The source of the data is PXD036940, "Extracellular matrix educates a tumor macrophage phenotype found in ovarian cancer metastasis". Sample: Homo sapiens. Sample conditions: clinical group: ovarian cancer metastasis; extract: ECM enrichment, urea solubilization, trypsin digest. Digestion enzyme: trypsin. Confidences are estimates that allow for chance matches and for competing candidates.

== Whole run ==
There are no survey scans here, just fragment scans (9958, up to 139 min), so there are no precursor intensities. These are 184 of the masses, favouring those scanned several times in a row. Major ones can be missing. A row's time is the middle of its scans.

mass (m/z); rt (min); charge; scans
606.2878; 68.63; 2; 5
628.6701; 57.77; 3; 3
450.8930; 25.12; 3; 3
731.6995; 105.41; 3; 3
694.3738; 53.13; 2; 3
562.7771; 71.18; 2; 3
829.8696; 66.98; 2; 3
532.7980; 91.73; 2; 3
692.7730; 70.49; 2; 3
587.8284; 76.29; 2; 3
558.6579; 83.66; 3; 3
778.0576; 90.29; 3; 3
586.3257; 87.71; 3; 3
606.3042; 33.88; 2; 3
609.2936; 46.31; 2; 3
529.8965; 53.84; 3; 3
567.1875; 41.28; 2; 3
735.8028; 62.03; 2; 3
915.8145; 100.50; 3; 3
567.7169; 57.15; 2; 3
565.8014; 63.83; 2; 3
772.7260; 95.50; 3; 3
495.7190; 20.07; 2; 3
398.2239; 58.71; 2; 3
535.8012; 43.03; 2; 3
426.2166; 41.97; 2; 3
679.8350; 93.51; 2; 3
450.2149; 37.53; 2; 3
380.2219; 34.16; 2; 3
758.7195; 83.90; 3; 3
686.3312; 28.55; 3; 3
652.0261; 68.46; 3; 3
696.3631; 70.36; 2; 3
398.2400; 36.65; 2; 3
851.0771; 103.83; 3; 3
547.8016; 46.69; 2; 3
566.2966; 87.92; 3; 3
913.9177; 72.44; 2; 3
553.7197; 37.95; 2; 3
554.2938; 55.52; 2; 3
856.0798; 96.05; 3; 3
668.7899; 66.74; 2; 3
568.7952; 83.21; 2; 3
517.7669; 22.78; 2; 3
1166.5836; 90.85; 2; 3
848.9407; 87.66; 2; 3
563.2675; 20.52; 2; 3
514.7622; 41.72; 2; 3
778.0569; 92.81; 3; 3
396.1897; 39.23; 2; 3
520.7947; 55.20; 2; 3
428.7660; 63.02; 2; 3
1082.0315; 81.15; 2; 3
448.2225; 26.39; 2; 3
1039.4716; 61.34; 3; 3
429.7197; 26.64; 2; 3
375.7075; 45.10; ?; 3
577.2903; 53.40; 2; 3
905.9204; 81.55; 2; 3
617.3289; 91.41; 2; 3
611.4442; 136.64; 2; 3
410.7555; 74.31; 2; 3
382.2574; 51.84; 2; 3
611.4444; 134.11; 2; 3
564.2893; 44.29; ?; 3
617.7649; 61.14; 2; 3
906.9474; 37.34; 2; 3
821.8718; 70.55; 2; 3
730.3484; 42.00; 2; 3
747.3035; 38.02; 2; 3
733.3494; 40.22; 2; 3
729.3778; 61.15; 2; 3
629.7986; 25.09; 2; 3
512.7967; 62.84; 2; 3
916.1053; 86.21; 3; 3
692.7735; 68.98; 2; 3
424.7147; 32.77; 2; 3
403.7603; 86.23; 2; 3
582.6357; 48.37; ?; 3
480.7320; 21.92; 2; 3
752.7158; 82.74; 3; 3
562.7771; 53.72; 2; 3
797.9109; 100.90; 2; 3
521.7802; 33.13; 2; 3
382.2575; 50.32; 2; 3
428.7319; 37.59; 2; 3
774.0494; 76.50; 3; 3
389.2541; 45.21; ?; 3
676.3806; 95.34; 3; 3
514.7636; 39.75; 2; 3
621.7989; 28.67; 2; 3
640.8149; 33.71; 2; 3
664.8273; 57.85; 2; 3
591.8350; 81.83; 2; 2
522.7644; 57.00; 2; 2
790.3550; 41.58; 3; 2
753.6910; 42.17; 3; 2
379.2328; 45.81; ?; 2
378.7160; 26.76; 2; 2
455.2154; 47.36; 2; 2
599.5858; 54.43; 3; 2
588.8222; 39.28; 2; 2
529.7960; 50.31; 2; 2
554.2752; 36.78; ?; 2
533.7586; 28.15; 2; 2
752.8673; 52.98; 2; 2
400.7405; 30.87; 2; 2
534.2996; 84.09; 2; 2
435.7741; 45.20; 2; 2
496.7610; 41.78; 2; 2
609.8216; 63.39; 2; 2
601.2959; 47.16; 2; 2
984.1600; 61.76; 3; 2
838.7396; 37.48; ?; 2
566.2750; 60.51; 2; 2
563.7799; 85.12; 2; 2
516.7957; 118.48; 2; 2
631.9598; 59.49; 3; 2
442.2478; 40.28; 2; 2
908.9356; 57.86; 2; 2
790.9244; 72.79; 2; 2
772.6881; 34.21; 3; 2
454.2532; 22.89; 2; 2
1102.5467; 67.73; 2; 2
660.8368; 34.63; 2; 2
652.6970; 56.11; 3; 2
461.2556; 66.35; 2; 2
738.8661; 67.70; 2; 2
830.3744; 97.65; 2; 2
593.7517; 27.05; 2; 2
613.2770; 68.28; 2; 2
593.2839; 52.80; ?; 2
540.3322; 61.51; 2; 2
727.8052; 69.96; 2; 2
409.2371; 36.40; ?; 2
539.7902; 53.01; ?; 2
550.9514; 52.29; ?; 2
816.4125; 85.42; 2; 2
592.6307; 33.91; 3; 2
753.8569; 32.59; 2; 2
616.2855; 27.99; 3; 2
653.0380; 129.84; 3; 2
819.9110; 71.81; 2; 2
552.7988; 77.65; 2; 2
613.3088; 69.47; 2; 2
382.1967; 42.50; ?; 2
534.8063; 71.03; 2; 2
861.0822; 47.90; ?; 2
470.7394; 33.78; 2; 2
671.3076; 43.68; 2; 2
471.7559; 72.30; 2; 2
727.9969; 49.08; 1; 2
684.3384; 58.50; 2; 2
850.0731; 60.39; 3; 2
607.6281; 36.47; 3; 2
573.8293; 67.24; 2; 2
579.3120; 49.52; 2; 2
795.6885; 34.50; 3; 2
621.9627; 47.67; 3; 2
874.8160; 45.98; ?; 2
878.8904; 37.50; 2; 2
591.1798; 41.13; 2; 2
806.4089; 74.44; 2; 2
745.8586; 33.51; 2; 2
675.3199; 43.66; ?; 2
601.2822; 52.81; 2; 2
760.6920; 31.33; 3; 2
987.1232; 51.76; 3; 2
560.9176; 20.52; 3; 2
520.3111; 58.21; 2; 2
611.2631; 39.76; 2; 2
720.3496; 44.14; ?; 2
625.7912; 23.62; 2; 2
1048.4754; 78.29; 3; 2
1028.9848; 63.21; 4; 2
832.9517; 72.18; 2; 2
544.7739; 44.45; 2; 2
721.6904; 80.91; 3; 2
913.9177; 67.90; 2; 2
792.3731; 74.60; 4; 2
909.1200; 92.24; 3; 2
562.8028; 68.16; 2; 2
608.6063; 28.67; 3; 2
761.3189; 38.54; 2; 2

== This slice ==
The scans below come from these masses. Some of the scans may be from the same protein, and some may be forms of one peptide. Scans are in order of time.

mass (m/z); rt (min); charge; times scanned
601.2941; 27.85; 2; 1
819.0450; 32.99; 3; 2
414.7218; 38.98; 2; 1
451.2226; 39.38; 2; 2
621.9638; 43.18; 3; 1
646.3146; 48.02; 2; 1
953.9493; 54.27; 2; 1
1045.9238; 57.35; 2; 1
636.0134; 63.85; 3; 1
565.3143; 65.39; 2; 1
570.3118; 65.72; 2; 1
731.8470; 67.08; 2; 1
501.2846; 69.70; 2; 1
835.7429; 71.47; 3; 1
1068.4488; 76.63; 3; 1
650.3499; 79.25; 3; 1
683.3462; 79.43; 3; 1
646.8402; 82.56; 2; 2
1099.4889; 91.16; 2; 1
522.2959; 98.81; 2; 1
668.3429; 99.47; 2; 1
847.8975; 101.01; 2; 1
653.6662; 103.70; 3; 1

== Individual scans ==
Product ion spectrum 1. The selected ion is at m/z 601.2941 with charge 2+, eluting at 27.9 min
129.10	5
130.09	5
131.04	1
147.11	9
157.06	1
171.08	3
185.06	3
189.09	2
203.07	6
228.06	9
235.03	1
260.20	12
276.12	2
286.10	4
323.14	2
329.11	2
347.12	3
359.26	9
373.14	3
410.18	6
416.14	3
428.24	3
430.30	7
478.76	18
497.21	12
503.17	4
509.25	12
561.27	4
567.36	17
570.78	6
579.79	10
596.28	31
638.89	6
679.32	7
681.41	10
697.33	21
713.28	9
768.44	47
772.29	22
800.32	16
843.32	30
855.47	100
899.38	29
Peak identities: y1 at 147.11, y2 at 260.20, y3 at 359.26, y4 at 430.30, y5 at 567.36, y6 at 681.41, y7 at 768.44, y8 at 855.47, y8^2 at 428.24, y9^2 at 478.76, b1 at 131.04, b3 at 347.12, b7 at 772.29, b8 at 843.32, y1-H2O at 129.10, y1-NH3 at 130.09, b2-H2O at 228.06, b3-H2O at 329.11, b4-H2O at 416.14, b5-H2O at 503.17, internal TS-H2O at 171.08, internal TS at 189.09, internal TSS at 276.12, internal NHA at 323.14, internal SNHA at 410.18
Peptide matches: {"[+43.0058]-SDTSSNHAVLK": "probable, 90%"}
Protein: Complement C1q tumor necrosis factor-related protein 3 (C1QTNF3, Q9BXJ4)

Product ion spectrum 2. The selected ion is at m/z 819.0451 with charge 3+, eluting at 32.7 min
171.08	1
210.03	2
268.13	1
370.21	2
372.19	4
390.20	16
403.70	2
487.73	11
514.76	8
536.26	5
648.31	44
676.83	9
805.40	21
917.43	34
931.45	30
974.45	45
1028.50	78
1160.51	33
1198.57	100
Peak identities: y11 at 1028.50, y11^2 at 514.76, y13 at 1198.57, y14^2 at 648.31, y15^2 at 676.83, b13 at 1160.51, internal P[+15.9949]G at 171.08, internal P[+15.9949]GP at 268.13, internal INGS at 372.19
Peptide matches: {"GEP[+15.9949]GPQGHAGAQGPP[+15.9949]GP[+15.9949]P[+15.9949]GINGSP[+15.9949]GGK": "unlikely, 35%"}
Protein: Collagen alpha-1(III) chain (COL3A1, P02461), if the peptide is right

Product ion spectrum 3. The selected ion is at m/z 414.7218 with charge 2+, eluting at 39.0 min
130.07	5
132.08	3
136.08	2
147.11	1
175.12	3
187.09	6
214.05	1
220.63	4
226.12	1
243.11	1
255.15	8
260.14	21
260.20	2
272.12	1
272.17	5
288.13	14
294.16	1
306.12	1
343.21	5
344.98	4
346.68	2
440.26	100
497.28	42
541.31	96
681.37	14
Peak identities: y1 at 175.12, y2 at 272.17, y3 at 343.21, y4 at 440.26, y4^2 at 220.63, y5 at 541.31, b2 at 288.13, y2-NH3 at 255.15, a2 at 260.14
Peptide matches: {"TWTPAPR": "confident, 99%"}
Protein: Fibronectin (FN1, P02751)

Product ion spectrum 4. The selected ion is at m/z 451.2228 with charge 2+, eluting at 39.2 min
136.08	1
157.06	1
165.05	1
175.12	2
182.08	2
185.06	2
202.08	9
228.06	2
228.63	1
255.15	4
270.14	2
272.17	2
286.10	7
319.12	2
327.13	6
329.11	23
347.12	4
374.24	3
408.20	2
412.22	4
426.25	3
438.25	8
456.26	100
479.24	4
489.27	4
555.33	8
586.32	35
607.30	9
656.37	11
Peak identities: y1 at 175.12, y2 at 272.17, y4 at 456.26, y4^2 at 228.63, y5 at 555.33, y6 at 656.37, b3 at 347.12, y2-NH3 at 255.15, y4-H2O at 438.25, b2-H2O at 228.06, b3-H2O at 329.11, a3 at 319.12
Peptide matches: {"[+43.0058]-SDTVPSPR": "probable, 90%"}
Protein: Fibronectin (FN1, P02751)

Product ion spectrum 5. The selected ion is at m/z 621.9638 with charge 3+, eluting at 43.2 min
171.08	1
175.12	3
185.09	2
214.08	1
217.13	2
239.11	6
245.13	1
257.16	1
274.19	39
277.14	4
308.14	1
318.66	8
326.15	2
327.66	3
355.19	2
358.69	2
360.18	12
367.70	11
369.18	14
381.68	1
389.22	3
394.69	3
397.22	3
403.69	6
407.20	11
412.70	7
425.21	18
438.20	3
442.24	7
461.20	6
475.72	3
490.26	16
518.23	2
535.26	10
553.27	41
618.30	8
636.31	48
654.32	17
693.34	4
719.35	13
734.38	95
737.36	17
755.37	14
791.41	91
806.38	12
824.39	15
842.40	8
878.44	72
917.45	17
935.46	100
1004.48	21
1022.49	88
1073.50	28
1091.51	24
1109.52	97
Peak identities: y1 at 175.12, y2 at 274.19, y3 at 389.22, y4 at 490.26, y6 at 734.38, y6^2 at 367.70, y7 at 791.41, y8 at 878.44, y9 at 935.46, y10 at 1022.49, y11 at 1109.52, b2 at 239.11, b3 at 326.15, b4 at 425.21, b5 at 553.27, b5^2 at 277.14, b6 at 654.32, b6^2 at 327.66, b7 at 755.37, b8 at 842.40, y2-NH3 at 257.16, y6-H2O^2 at 358.69, y9-H2O at 917.45, y10-H2O at 1004.48, y11-H2O at 1091.51, b3-H2O at 308.14, b4-H2O at 407.20, b5-H2O at 535.26, b6-H2O at 636.31, b6-H2O^2 at 318.66, b7-H2O at 737.36, b7-H2O^2 at 369.18, b8-H2O at 824.39, b8-H2O^2 at 412.70, a4 at 397.22, internal PF-CO at 217.13, internal PF at 245.13, internal PFTD at 461.20
Peptide matches: {"HTSVQTTSSGSGPFTDVR": "confident, 99%"}
Protein: Fibronectin (FN1, P02751)

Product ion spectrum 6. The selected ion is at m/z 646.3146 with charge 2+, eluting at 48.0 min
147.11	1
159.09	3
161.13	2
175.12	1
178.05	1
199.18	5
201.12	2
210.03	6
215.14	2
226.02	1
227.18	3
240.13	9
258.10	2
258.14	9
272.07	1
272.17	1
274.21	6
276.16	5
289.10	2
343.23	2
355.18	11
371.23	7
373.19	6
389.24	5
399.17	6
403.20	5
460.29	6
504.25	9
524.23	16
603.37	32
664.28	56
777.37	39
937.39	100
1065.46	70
Peak identities: y1 at 175.12, y4 at 403.20, y5 at 504.25, y6 at 664.28, y7 at 777.37, y8 at 937.39, y9 at 1065.46, b2 at 227.18, y9-H2O^2 at 524.23, a2 at 199.18, internal QC[+57.0215] at 289.10
Peptide matches: {"LLQC[+57.0215]IC[+57.0215]TGNGR": "confident, 99%"}
Protein: Fibronectin (FN1, P02751)

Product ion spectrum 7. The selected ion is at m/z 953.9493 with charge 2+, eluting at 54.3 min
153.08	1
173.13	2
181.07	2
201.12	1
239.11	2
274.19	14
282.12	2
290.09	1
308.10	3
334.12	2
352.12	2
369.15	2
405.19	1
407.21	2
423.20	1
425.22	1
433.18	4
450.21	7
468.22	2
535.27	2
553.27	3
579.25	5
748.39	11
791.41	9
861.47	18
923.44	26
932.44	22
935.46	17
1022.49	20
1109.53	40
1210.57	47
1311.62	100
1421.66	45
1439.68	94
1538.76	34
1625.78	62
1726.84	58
Against scan 5, this peptide measures about 43.01 Da heavier. Shared peaks include scan 5's y2, y7, y9, y10 and y11. Shifted by that mass: scan 5's b2 to 282.12, b3 to 369.15, b4 to 468.22.
Peak identities: y2 at 274.19, y7 at 791.41, y9 at 935.46, y10 at 1022.49, y11 at 1109.53, y12 at 1210.57, y13 at 1311.62, y14 at 1439.68, y15 at 1538.76, y16 at 1625.78, y17 at 1726.84, b1 at 181.07, b2 at 282.12, b3 at 369.15, b4 at 468.22, y14-H2O at 1421.66, b4-H2O at 450.21, b5-NH3 at 579.25, a1 at 153.08
Peptide matches: {"[+43.0058]-HTSVQTTSSGSGPFTDVR": "probable, 85%"}
Protein: Fibronectin (FN1, P02751)

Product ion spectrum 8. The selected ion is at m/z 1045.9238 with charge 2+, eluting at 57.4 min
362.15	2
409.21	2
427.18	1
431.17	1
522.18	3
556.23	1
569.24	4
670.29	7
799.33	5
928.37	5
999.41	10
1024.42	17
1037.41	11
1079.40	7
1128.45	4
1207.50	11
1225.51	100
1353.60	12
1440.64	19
Peak identities: y3 at 409.21, y4 at 569.24, y5 at 670.29, y6 at 799.33, y7 at 928.37, y8 at 999.41, y9 at 1128.45, y10 at 1225.51, y11 at 1353.60, y12 at 1440.64, b3 at 362.15, b4 at 522.18, y10-H2O at 1207.50, precursor-NH3^2 at 1037.41, internal PEAE at 427.18, internal PEAEE at 556.23
Peptide matches: {"[+43.0058]-GFNC[+57.0215]ESKPEAEETC[+57.0215]FDK": "probable, 90%"}
Protein: Fibronectin (FN1, P02751)

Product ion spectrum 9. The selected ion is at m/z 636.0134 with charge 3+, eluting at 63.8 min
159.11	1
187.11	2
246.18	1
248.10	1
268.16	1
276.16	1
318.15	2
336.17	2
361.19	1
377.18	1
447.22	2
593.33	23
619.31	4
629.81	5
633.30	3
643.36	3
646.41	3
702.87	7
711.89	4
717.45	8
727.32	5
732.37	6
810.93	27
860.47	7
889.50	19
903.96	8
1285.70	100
Peak identities: y2 at 246.18, y6 at 646.41, y7 at 717.45, y9 at 889.50, y13 at 1285.70, y13^2 at 643.36, y14^2 at 711.89, y16^2 at 810.93, y17^2 at 860.47, b2 at 187.11, y14-H2O^2 at 702.87, b3-H2O at 268.16, a2 at 159.11, internal PTH-H2O at 318.15, internal PTH at 336.17, internal PTHPEA at 633.30
Peptide matches: {"VSVPTHPEAVGDASLTVVK": "probable, 90%"}
Protein: Versican core protein (VCAN, P13611)

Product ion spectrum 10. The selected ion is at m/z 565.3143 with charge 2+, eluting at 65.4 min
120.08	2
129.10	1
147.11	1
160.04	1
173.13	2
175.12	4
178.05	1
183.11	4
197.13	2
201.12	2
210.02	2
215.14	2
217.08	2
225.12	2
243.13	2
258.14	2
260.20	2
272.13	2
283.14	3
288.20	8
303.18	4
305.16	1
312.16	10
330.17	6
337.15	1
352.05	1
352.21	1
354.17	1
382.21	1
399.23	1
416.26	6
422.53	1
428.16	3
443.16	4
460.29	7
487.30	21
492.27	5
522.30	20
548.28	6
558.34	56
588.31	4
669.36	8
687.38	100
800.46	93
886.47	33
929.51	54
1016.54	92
Peak identities: y1 at 175.12, y2 at 303.18, y3 at 416.26, y4 at 487.30, y5 at 558.34, y6 at 687.38, y7 at 800.46, y8 at 929.51, y9 at 1016.54, b2 at 201.12, b3 at 330.17, y3-NH3 at 399.23, y6-H2O at 669.36, b2-H2O at 183.11, b3-H2O at 312.16, a2 at 173.13, internal EL-CO at 215.14, internal SE at 217.08, internal EL-H2O at 225.12, internal EL at 243.13, internal EAA at 272.13
Peptide matches: {"LSELEAALQR": "confident, 99%"}
Protein: Keratin, type II cytoskeletal 8 (KRT8, P05787) (or a close relative)

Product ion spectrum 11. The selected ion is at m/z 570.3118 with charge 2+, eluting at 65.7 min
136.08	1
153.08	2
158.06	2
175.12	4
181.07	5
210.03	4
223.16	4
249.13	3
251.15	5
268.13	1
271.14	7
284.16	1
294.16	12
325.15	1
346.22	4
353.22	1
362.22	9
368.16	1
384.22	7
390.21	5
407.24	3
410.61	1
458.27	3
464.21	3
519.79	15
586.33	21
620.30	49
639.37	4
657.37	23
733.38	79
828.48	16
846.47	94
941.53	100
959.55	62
Peak identities: y1 at 175.12, y4 at 464.21, y6 at 620.30, y7 at 733.38, y8 at 846.47, y9 at 959.55, b1 at 181.07, b2 at 294.16, b3 at 407.24, a1 at 153.08
Peptide matches: {"[+43.0058]-HLLIGVSSDR": "probable, 90%"}
Protein: ATP synthase F(1) complex subunit gamma, mitochondrial (ATP5F1C, P36542)

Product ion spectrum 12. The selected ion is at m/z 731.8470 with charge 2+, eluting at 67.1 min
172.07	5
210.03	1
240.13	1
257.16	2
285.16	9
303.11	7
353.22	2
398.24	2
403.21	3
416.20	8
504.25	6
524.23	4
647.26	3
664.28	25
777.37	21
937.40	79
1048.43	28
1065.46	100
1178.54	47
Against scan 6, the neutral mass is about 171.06 Da heavier. Shared peaks include scan 6's y4, y5, y6, y7, y8 and y9. Shifted by that mass: scan 6's b2 to 398.24 (b4 here).
Peak identities: y4 at 403.21, y5 at 504.25, y6 at 664.28, y7 at 777.37, y8 at 937.40, y9 at 1065.46, y10 at 1178.54, b2 at 172.07, b3 at 285.16, b4 at 398.24, y6-NH3 at 647.26, y9-NH3 at 1048.43, y9-H2O^2 at 524.23, a3 at 257.16
Peptide matches: {"GNLLQC[+57.0215]IC[+57.0215]TGNGR": "confident, 99%"}
Protein: Fibronectin (FN1, P02751)

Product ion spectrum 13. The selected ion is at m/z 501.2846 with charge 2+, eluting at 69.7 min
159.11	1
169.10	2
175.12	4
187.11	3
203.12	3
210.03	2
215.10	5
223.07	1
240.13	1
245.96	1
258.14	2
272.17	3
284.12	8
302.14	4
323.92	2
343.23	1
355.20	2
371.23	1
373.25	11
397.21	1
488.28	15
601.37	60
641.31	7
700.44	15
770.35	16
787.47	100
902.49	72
Peak identities: y1 at 175.12, y3 at 373.25, y4 at 488.28, y5 at 601.37, y6 at 700.44, y7 at 787.47, y8 at 902.49, b2 at 215.10, b3 at 302.14, b3-H2O at 284.12, a2 at 187.11
Peptide matches: {"VDSVLDVVR": "confident, 99%"}
Protein: Tubulin beta chain (TUBB, P07437) (or a close relative)

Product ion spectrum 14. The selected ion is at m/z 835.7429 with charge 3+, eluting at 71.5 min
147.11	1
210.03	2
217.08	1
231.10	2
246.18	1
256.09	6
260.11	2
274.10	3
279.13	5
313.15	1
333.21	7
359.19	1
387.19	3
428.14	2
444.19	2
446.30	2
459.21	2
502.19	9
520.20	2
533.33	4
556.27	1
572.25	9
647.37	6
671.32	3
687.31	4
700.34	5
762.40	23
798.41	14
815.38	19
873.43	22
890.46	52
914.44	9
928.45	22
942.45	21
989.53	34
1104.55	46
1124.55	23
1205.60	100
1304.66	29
Peak identities: y1 at 147.11, y2 at 246.18, y3 at 333.21, y4 at 446.30, y5 at 533.33, y6 at 647.37, y7 at 762.40, y8 at 890.46, y9 at 989.53, y10 at 1104.55, y11 at 1205.60, y12 at 1304.66, b2 at 274.10, b3 at 387.19, b8 at 942.45, y8-NH3 at 873.43, b2-H2O at 256.09, a3 at 359.19, internal TD at 217.08, internal QM at 260.11, internal PSQ at 313.15, internal PSQM at 444.19, internal PSQMQ at 572.25, internal PSQMQV at 671.32
Peptide matches: {"[+43.0058]-TEIDKPSQMQVTDVQDNSISVK": "probable, 90%"}
Protein: Fibronectin (FN1, P02751)

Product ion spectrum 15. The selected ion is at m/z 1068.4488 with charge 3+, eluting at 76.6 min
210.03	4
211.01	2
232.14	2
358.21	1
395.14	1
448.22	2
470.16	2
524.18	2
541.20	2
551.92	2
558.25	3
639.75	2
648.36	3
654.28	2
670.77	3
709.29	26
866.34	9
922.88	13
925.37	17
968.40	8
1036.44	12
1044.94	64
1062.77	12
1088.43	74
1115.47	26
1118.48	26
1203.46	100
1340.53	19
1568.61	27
Peak identities: y2 at 232.14, y4 at 448.22, y6 at 709.29, y8 at 925.37, y9 at 1088.43, y10 at 1203.46, y11 at 1340.53, y11^2 at 670.77, y13 at 1568.61, y14^2 at 866.34, y15^2 at 922.88, y17^2 at 1044.94, y18^2 at 1118.48, b10 at 968.40, b11 at 1115.47, y17-NH3^2 at 1036.44, b6-NH3 at 470.16, b7-NH3 at 541.20, precursor-NH3^3 at 1062.77, internal PFL at 358.21
Peptide matches: {"GGNSNGALC[+57.0215]HFPFLYNNHN[+0.9840]YTDC[+57.0215]TSEGR": "probable, 90%"}
Protein: Fibronectin (FN1, P02751)

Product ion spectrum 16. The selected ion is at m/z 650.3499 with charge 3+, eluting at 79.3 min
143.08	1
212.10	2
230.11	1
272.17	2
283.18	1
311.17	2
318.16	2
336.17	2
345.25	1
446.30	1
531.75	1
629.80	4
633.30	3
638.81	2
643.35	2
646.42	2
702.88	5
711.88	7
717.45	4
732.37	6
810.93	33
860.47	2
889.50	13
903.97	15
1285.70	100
Relative to scan 9, this peptide measures about 43.01 Da heavier. The peaks in common include that scan's y6, y7, y9, y13, y13^2, y14^2, y16^2 and y17^2. Shifted by that mass: scan 9's b2 to 230.11.
Peak identities: y3 at 345.25, y4 at 446.30, y6 at 646.42, y7 at 717.45, y9 at 889.50, y13 at 1285.70, y13^2 at 643.35, y14^2 at 711.88, y16^2 at 810.93, y17^2 at 860.47, b1 at 143.08, b2 at 230.11, y14-H2O^2 at 702.88, b2-H2O at 212.10, b3-H2O at 311.17, internal PTH-H2O at 318.16, internal PTH at 336.17, internal PTHPEA at 633.30
Peptide matches: {"[+43.0058]-VSVPTHPEAVGDASLTVVK": "probable, 85%"}
Protein: Versican core protein (VCAN, P13611)

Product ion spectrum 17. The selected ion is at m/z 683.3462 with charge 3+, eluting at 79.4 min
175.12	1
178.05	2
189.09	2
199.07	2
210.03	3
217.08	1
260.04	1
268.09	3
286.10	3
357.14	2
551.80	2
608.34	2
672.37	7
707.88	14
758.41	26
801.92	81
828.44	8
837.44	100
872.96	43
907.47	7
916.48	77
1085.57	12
Peak identities: y1 at 175.12, y9^2 at 551.80, y10^2 at 608.34, y11^2 at 672.37, y12^2 at 707.88, y13^2 at 758.41, y14^2 at 801.92, y15^2 at 837.44, y16^2 at 872.96, y17^2 at 916.48, b2 at 217.08, y15-H2O^2 at 828.44, y17-H2O^2 at 907.47, b2-H2O at 199.07, b3-H2O at 286.10, b4-H2O at 357.14, a2 at 189.09
Peptide matches: {"N[+0.9840]TSAASTAQLVEATEELRR": "confident, 98%"}
Protein: Laminin subunit beta-2 (LAMB2, P55268)

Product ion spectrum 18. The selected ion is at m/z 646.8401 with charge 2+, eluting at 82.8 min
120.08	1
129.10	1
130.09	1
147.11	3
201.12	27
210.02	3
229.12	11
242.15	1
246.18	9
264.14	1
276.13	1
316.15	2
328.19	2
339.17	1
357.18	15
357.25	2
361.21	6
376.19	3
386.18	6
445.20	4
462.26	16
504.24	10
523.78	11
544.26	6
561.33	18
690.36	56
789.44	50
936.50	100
Peak identities: y1 at 147.11, y2 at 246.18, y3 at 361.21, y4 at 462.26, y5 at 561.33, y6 at 690.36, y7 at 789.44, y8 at 936.50, b2 at 229.12, b3 at 357.18, b4 at 504.24, y1-H2O at 129.10, y1-NH3 at 130.09, y9-H2O^2 at 523.78, b3-H2O at 339.17, a2 at 201.12, internal LQ at 242.15, internal QF at 276.13, internal VTD at 316.15, internal VEV at 328.19, internal FVE at 376.19, internal EVTD at 445.20, imm F at 120.08
Peptide matches: {"DLQFVEVTDVK": "confident, 99%"}
Protein: Fibronectin (FN1, P02751)

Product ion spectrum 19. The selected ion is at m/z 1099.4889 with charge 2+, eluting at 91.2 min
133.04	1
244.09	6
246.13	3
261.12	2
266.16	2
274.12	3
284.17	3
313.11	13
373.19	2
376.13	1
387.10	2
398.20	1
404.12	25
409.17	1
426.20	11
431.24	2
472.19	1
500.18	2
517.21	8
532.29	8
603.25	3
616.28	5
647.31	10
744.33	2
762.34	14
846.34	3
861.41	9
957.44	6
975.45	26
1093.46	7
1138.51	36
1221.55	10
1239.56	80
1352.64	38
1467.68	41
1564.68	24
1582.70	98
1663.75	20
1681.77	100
Peak identities: y2 at 284.17, y3 at 431.24, y4 at 532.29, y5 at 647.31, y6 at 762.34, y7 at 861.41, y8 at 975.45, y9 at 1138.51, y10 at 1239.56, y11 at 1352.64, y12 at 1467.68, y13 at 1582.70, y14 at 1681.77, b2 at 244.09, b3 at 404.12, b4 at 517.21, b5 at 616.28, b7 at 846.34, y2-H2O at 266.16, y6-H2O at 744.33, y8-H2O at 957.44, y10-H2O at 1221.55, y13-H2O at 1564.68, y14-H2O at 1663.75, b3-NH3 at 387.10, b4-NH3 at 500.18, a3 at 376.13, internal C[+57.0215]I-CO at 246.13, internal C[+57.0215]I at 274.12, internal C[+57.0215]IV at 373.19, imm C(cam) at 133.04
Peptide matches: {"DQC[+57.0215]IVDDITYNVN[+0.9840]DTFHK": "confident, 99%"}
Protein: Fibronectin (FN1, P02751)

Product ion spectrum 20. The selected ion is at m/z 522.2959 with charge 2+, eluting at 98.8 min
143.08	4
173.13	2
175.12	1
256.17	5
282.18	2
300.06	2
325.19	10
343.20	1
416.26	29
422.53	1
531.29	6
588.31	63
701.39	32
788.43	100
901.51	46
Peak identities: y1 at 175.12, y4 at 416.26, y5 at 531.29, y6 at 588.31, y7 at 701.39, y8 at 788.43, y9 at 901.51, b1 at 143.08, b2 at 256.17, b3 at 343.20, b3-H2O at 325.19
Peptide matches: {"[+43.0058]-VLSIGDGIAR": "probable, 85%"}
Protein: ATP synthase F(1) complex subunit alpha, mitochondrial (ATP5F1A, P25705)

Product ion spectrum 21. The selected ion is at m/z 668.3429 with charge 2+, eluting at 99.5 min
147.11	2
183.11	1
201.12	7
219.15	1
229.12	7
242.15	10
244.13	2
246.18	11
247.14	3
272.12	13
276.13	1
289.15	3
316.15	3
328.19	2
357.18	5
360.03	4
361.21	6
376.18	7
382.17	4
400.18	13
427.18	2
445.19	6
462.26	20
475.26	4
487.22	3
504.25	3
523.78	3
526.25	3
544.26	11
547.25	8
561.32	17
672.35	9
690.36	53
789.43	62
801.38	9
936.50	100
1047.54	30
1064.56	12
Relative to scan 18, this peptide measures about 43.01 Da heavier. Recurring here: scan 18's y1, y2, y3, y4, y5, y6, y7 and y8. Moved by the same mass: that scan's b2 to 272.12, b3 to 400.18, b4 to 547.25.
Peak identities: y1 at 147.11, y2 at 246.18, y3 at 361.21, y4 at 462.26, y5 at 561.32, y6 at 690.36, y7 at 789.43, y8 at 936.50, y9 at 1064.56, b2 at 272.12, b3 at 400.18, b4 at 547.25, y9-NH3 at 1047.54, y9-H2O^2 at 523.78, b3-H2O at 382.17, a2 at 244.13, internal VT-H2O at 183.11, internal VT at 201.12, internal FV-CO at 219.15, internal VE at 229.12, internal LQ at 242.15, internal FV at 247.14, internal QF at 276.13, internal VTD at 316.15, internal VEV at 328.19, internal FVE at 376.18, internal EVTD at 445.19, internal FVEV at 475.26, internal QFVE at 504.25
Peptide matches: {"[+43.0058]-DLQFVEVTDVK": "probable, 85%"}
Protein: Fibronectin (FN1, P02751)

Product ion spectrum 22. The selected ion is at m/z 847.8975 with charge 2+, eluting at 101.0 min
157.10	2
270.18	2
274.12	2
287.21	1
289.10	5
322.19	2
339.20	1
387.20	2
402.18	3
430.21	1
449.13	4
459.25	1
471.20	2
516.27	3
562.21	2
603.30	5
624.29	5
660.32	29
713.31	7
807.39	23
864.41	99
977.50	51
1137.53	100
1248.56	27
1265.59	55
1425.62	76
Peak identities: y2 at 322.19, y3 at 459.25, y4 at 516.27, y5 at 603.30, y6 at 660.32, y7 at 807.39, y8 at 864.41, y9 at 977.50, y10 at 1137.53, y11 at 1265.59, y12 at 1425.62, y12^2 at 713.31, b1 at 157.10, b2 at 270.18, b3 at 430.21, y11-NH3 at 1248.56, y11-H2O^2 at 624.29, internal LC[+57.0215] at 274.12, internal C[+57.0215]Q at 289.10, internal LC[+57.0215]Q at 402.18, internal C[+57.0215]QC[+57.0215] at 449.13, internal LC[+57.0215]QC[+57.0215] at 562.21
Peptide matches: {"[+43.0058]-LLC[+57.0215]QC[+57.0215]LGFGSGHFR": "probable, 85%"}
Protein: Fibronectin (FN1, P02751)

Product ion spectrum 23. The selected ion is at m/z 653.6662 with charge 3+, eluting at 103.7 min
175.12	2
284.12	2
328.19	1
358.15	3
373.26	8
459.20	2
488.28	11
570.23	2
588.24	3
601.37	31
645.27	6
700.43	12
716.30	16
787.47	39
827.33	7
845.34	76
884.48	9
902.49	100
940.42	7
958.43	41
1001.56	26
Against scan 13, this peptide measures about 957.42 Da heavier. Shared peaks include scan 13's y1, y3, y4, y5, y6, y7 and y8.
Peak identities: y1 at 175.12, y3 at 373.26, y4 at 488.28, y5 at 601.37, y6 at 700.43, y7 at 787.47, y8 at 902.49, y9 at 1001.56, b3 at 358.15, b4 at 459.20, b5 at 588.24, b6 at 645.27, b7 at 716.30, b8 at 845.34, b9 at 958.43, y8-H2O at 884.48, b5-H2O at 570.23, b8-H2O at 827.33, b9-H2O at 940.42, internal LVD at 328.19
Peptide matches: {"GHYTEGAELVDSVLDVVR": "confident, 99%"}
Protein: Tubulin beta chain (TUBB, P07437) (or a close relative)

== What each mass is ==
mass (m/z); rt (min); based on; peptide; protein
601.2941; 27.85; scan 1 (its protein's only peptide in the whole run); [+43.0058]-SDTSSNHAVLK; C1QTNF3 (rests on one peptide)
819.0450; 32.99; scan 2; GEP[+15.9949]GPQGHAGAQGPP[+15.9949]GP[+15.9949]P[+15.9949]GINGSP[+15.9949]GGK (only a guess); COL3A1, if the peptide is right
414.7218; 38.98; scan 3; TWTPAPR; FN1
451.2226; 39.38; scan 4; [+43.0058]-SDTVPSPR; FN1
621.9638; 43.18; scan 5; HTSVQTTSSGSGPFTDVR; FN1
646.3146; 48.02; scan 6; LLQC[+57.0215]IC[+57.0215]TGNGR; FN1
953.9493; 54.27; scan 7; [+43.0058]-HTSVQTTSSGSGPFTDVR; FN1
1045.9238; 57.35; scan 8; [+43.0058]-GFNC[+57.0215]ESKPEAEETC[+57.0215]FDK; FN1
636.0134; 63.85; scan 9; VSVPTHPEAVGDASLTVVK; VCAN
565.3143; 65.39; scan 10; LSELEAALQR; KRT8 (or a close relative)
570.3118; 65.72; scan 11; [+43.0058]-HLLIGVSSDR; ATP5F1C
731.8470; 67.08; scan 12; GNLLQC[+57.0215]IC[+57.0215]TGNGR; FN1
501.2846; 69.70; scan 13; VDSVLDVVR; TUBB (or a close relative)
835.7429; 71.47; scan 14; [+43.0058]-TEIDKPSQMQVTDVQDNSISVK; FN1
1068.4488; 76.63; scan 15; GGNSNGALC[+57.0215]HFPFLYNNHN[+0.9840]YTDC[+57.0215]TSEGR; FN1
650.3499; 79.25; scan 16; [+43.0058]-VSVPTHPEAVGDASLTVVK; VCAN
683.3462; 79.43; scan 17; N[+0.9840]TSAASTAQLVEATEELRR; LAMB2
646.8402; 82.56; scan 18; DLQFVEVTDVK; FN1
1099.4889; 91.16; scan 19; DQC[+57.0215]IVDDITYNVN[+0.9840]DTFHK; FN1
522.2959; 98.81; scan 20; [+43.0058]-VLSIGDGIAR; ATP5F1A
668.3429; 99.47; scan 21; [+43.0058]-DLQFVEVTDVK; FN1
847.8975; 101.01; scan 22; [+43.0058]-LLC[+57.0215]QC[+57.0215]LGFGSGHFR; FN1
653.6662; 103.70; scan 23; GHYTEGAELVDSVLDVVR; TUBB (or a close relative)

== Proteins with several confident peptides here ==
- Scans 3, 4, 5, 6, 7, 8, 12, 14, 15, 18, 19, 21 and 22: 11 peptides of Fibronectin (FN1, P02751). These scans cover residues 84-100, 253-265, 273-290, 412-439, 516-533, 904-922, 1106-1112, 1631-1652 and 2322-2335 of its 2477 residues.
- Scans 13 and 23: 2 peptides of Tubulin beta chain (TUBB, P07437). These scans cover residues 104-121 of its 444 residues. Each could also come from a close relative.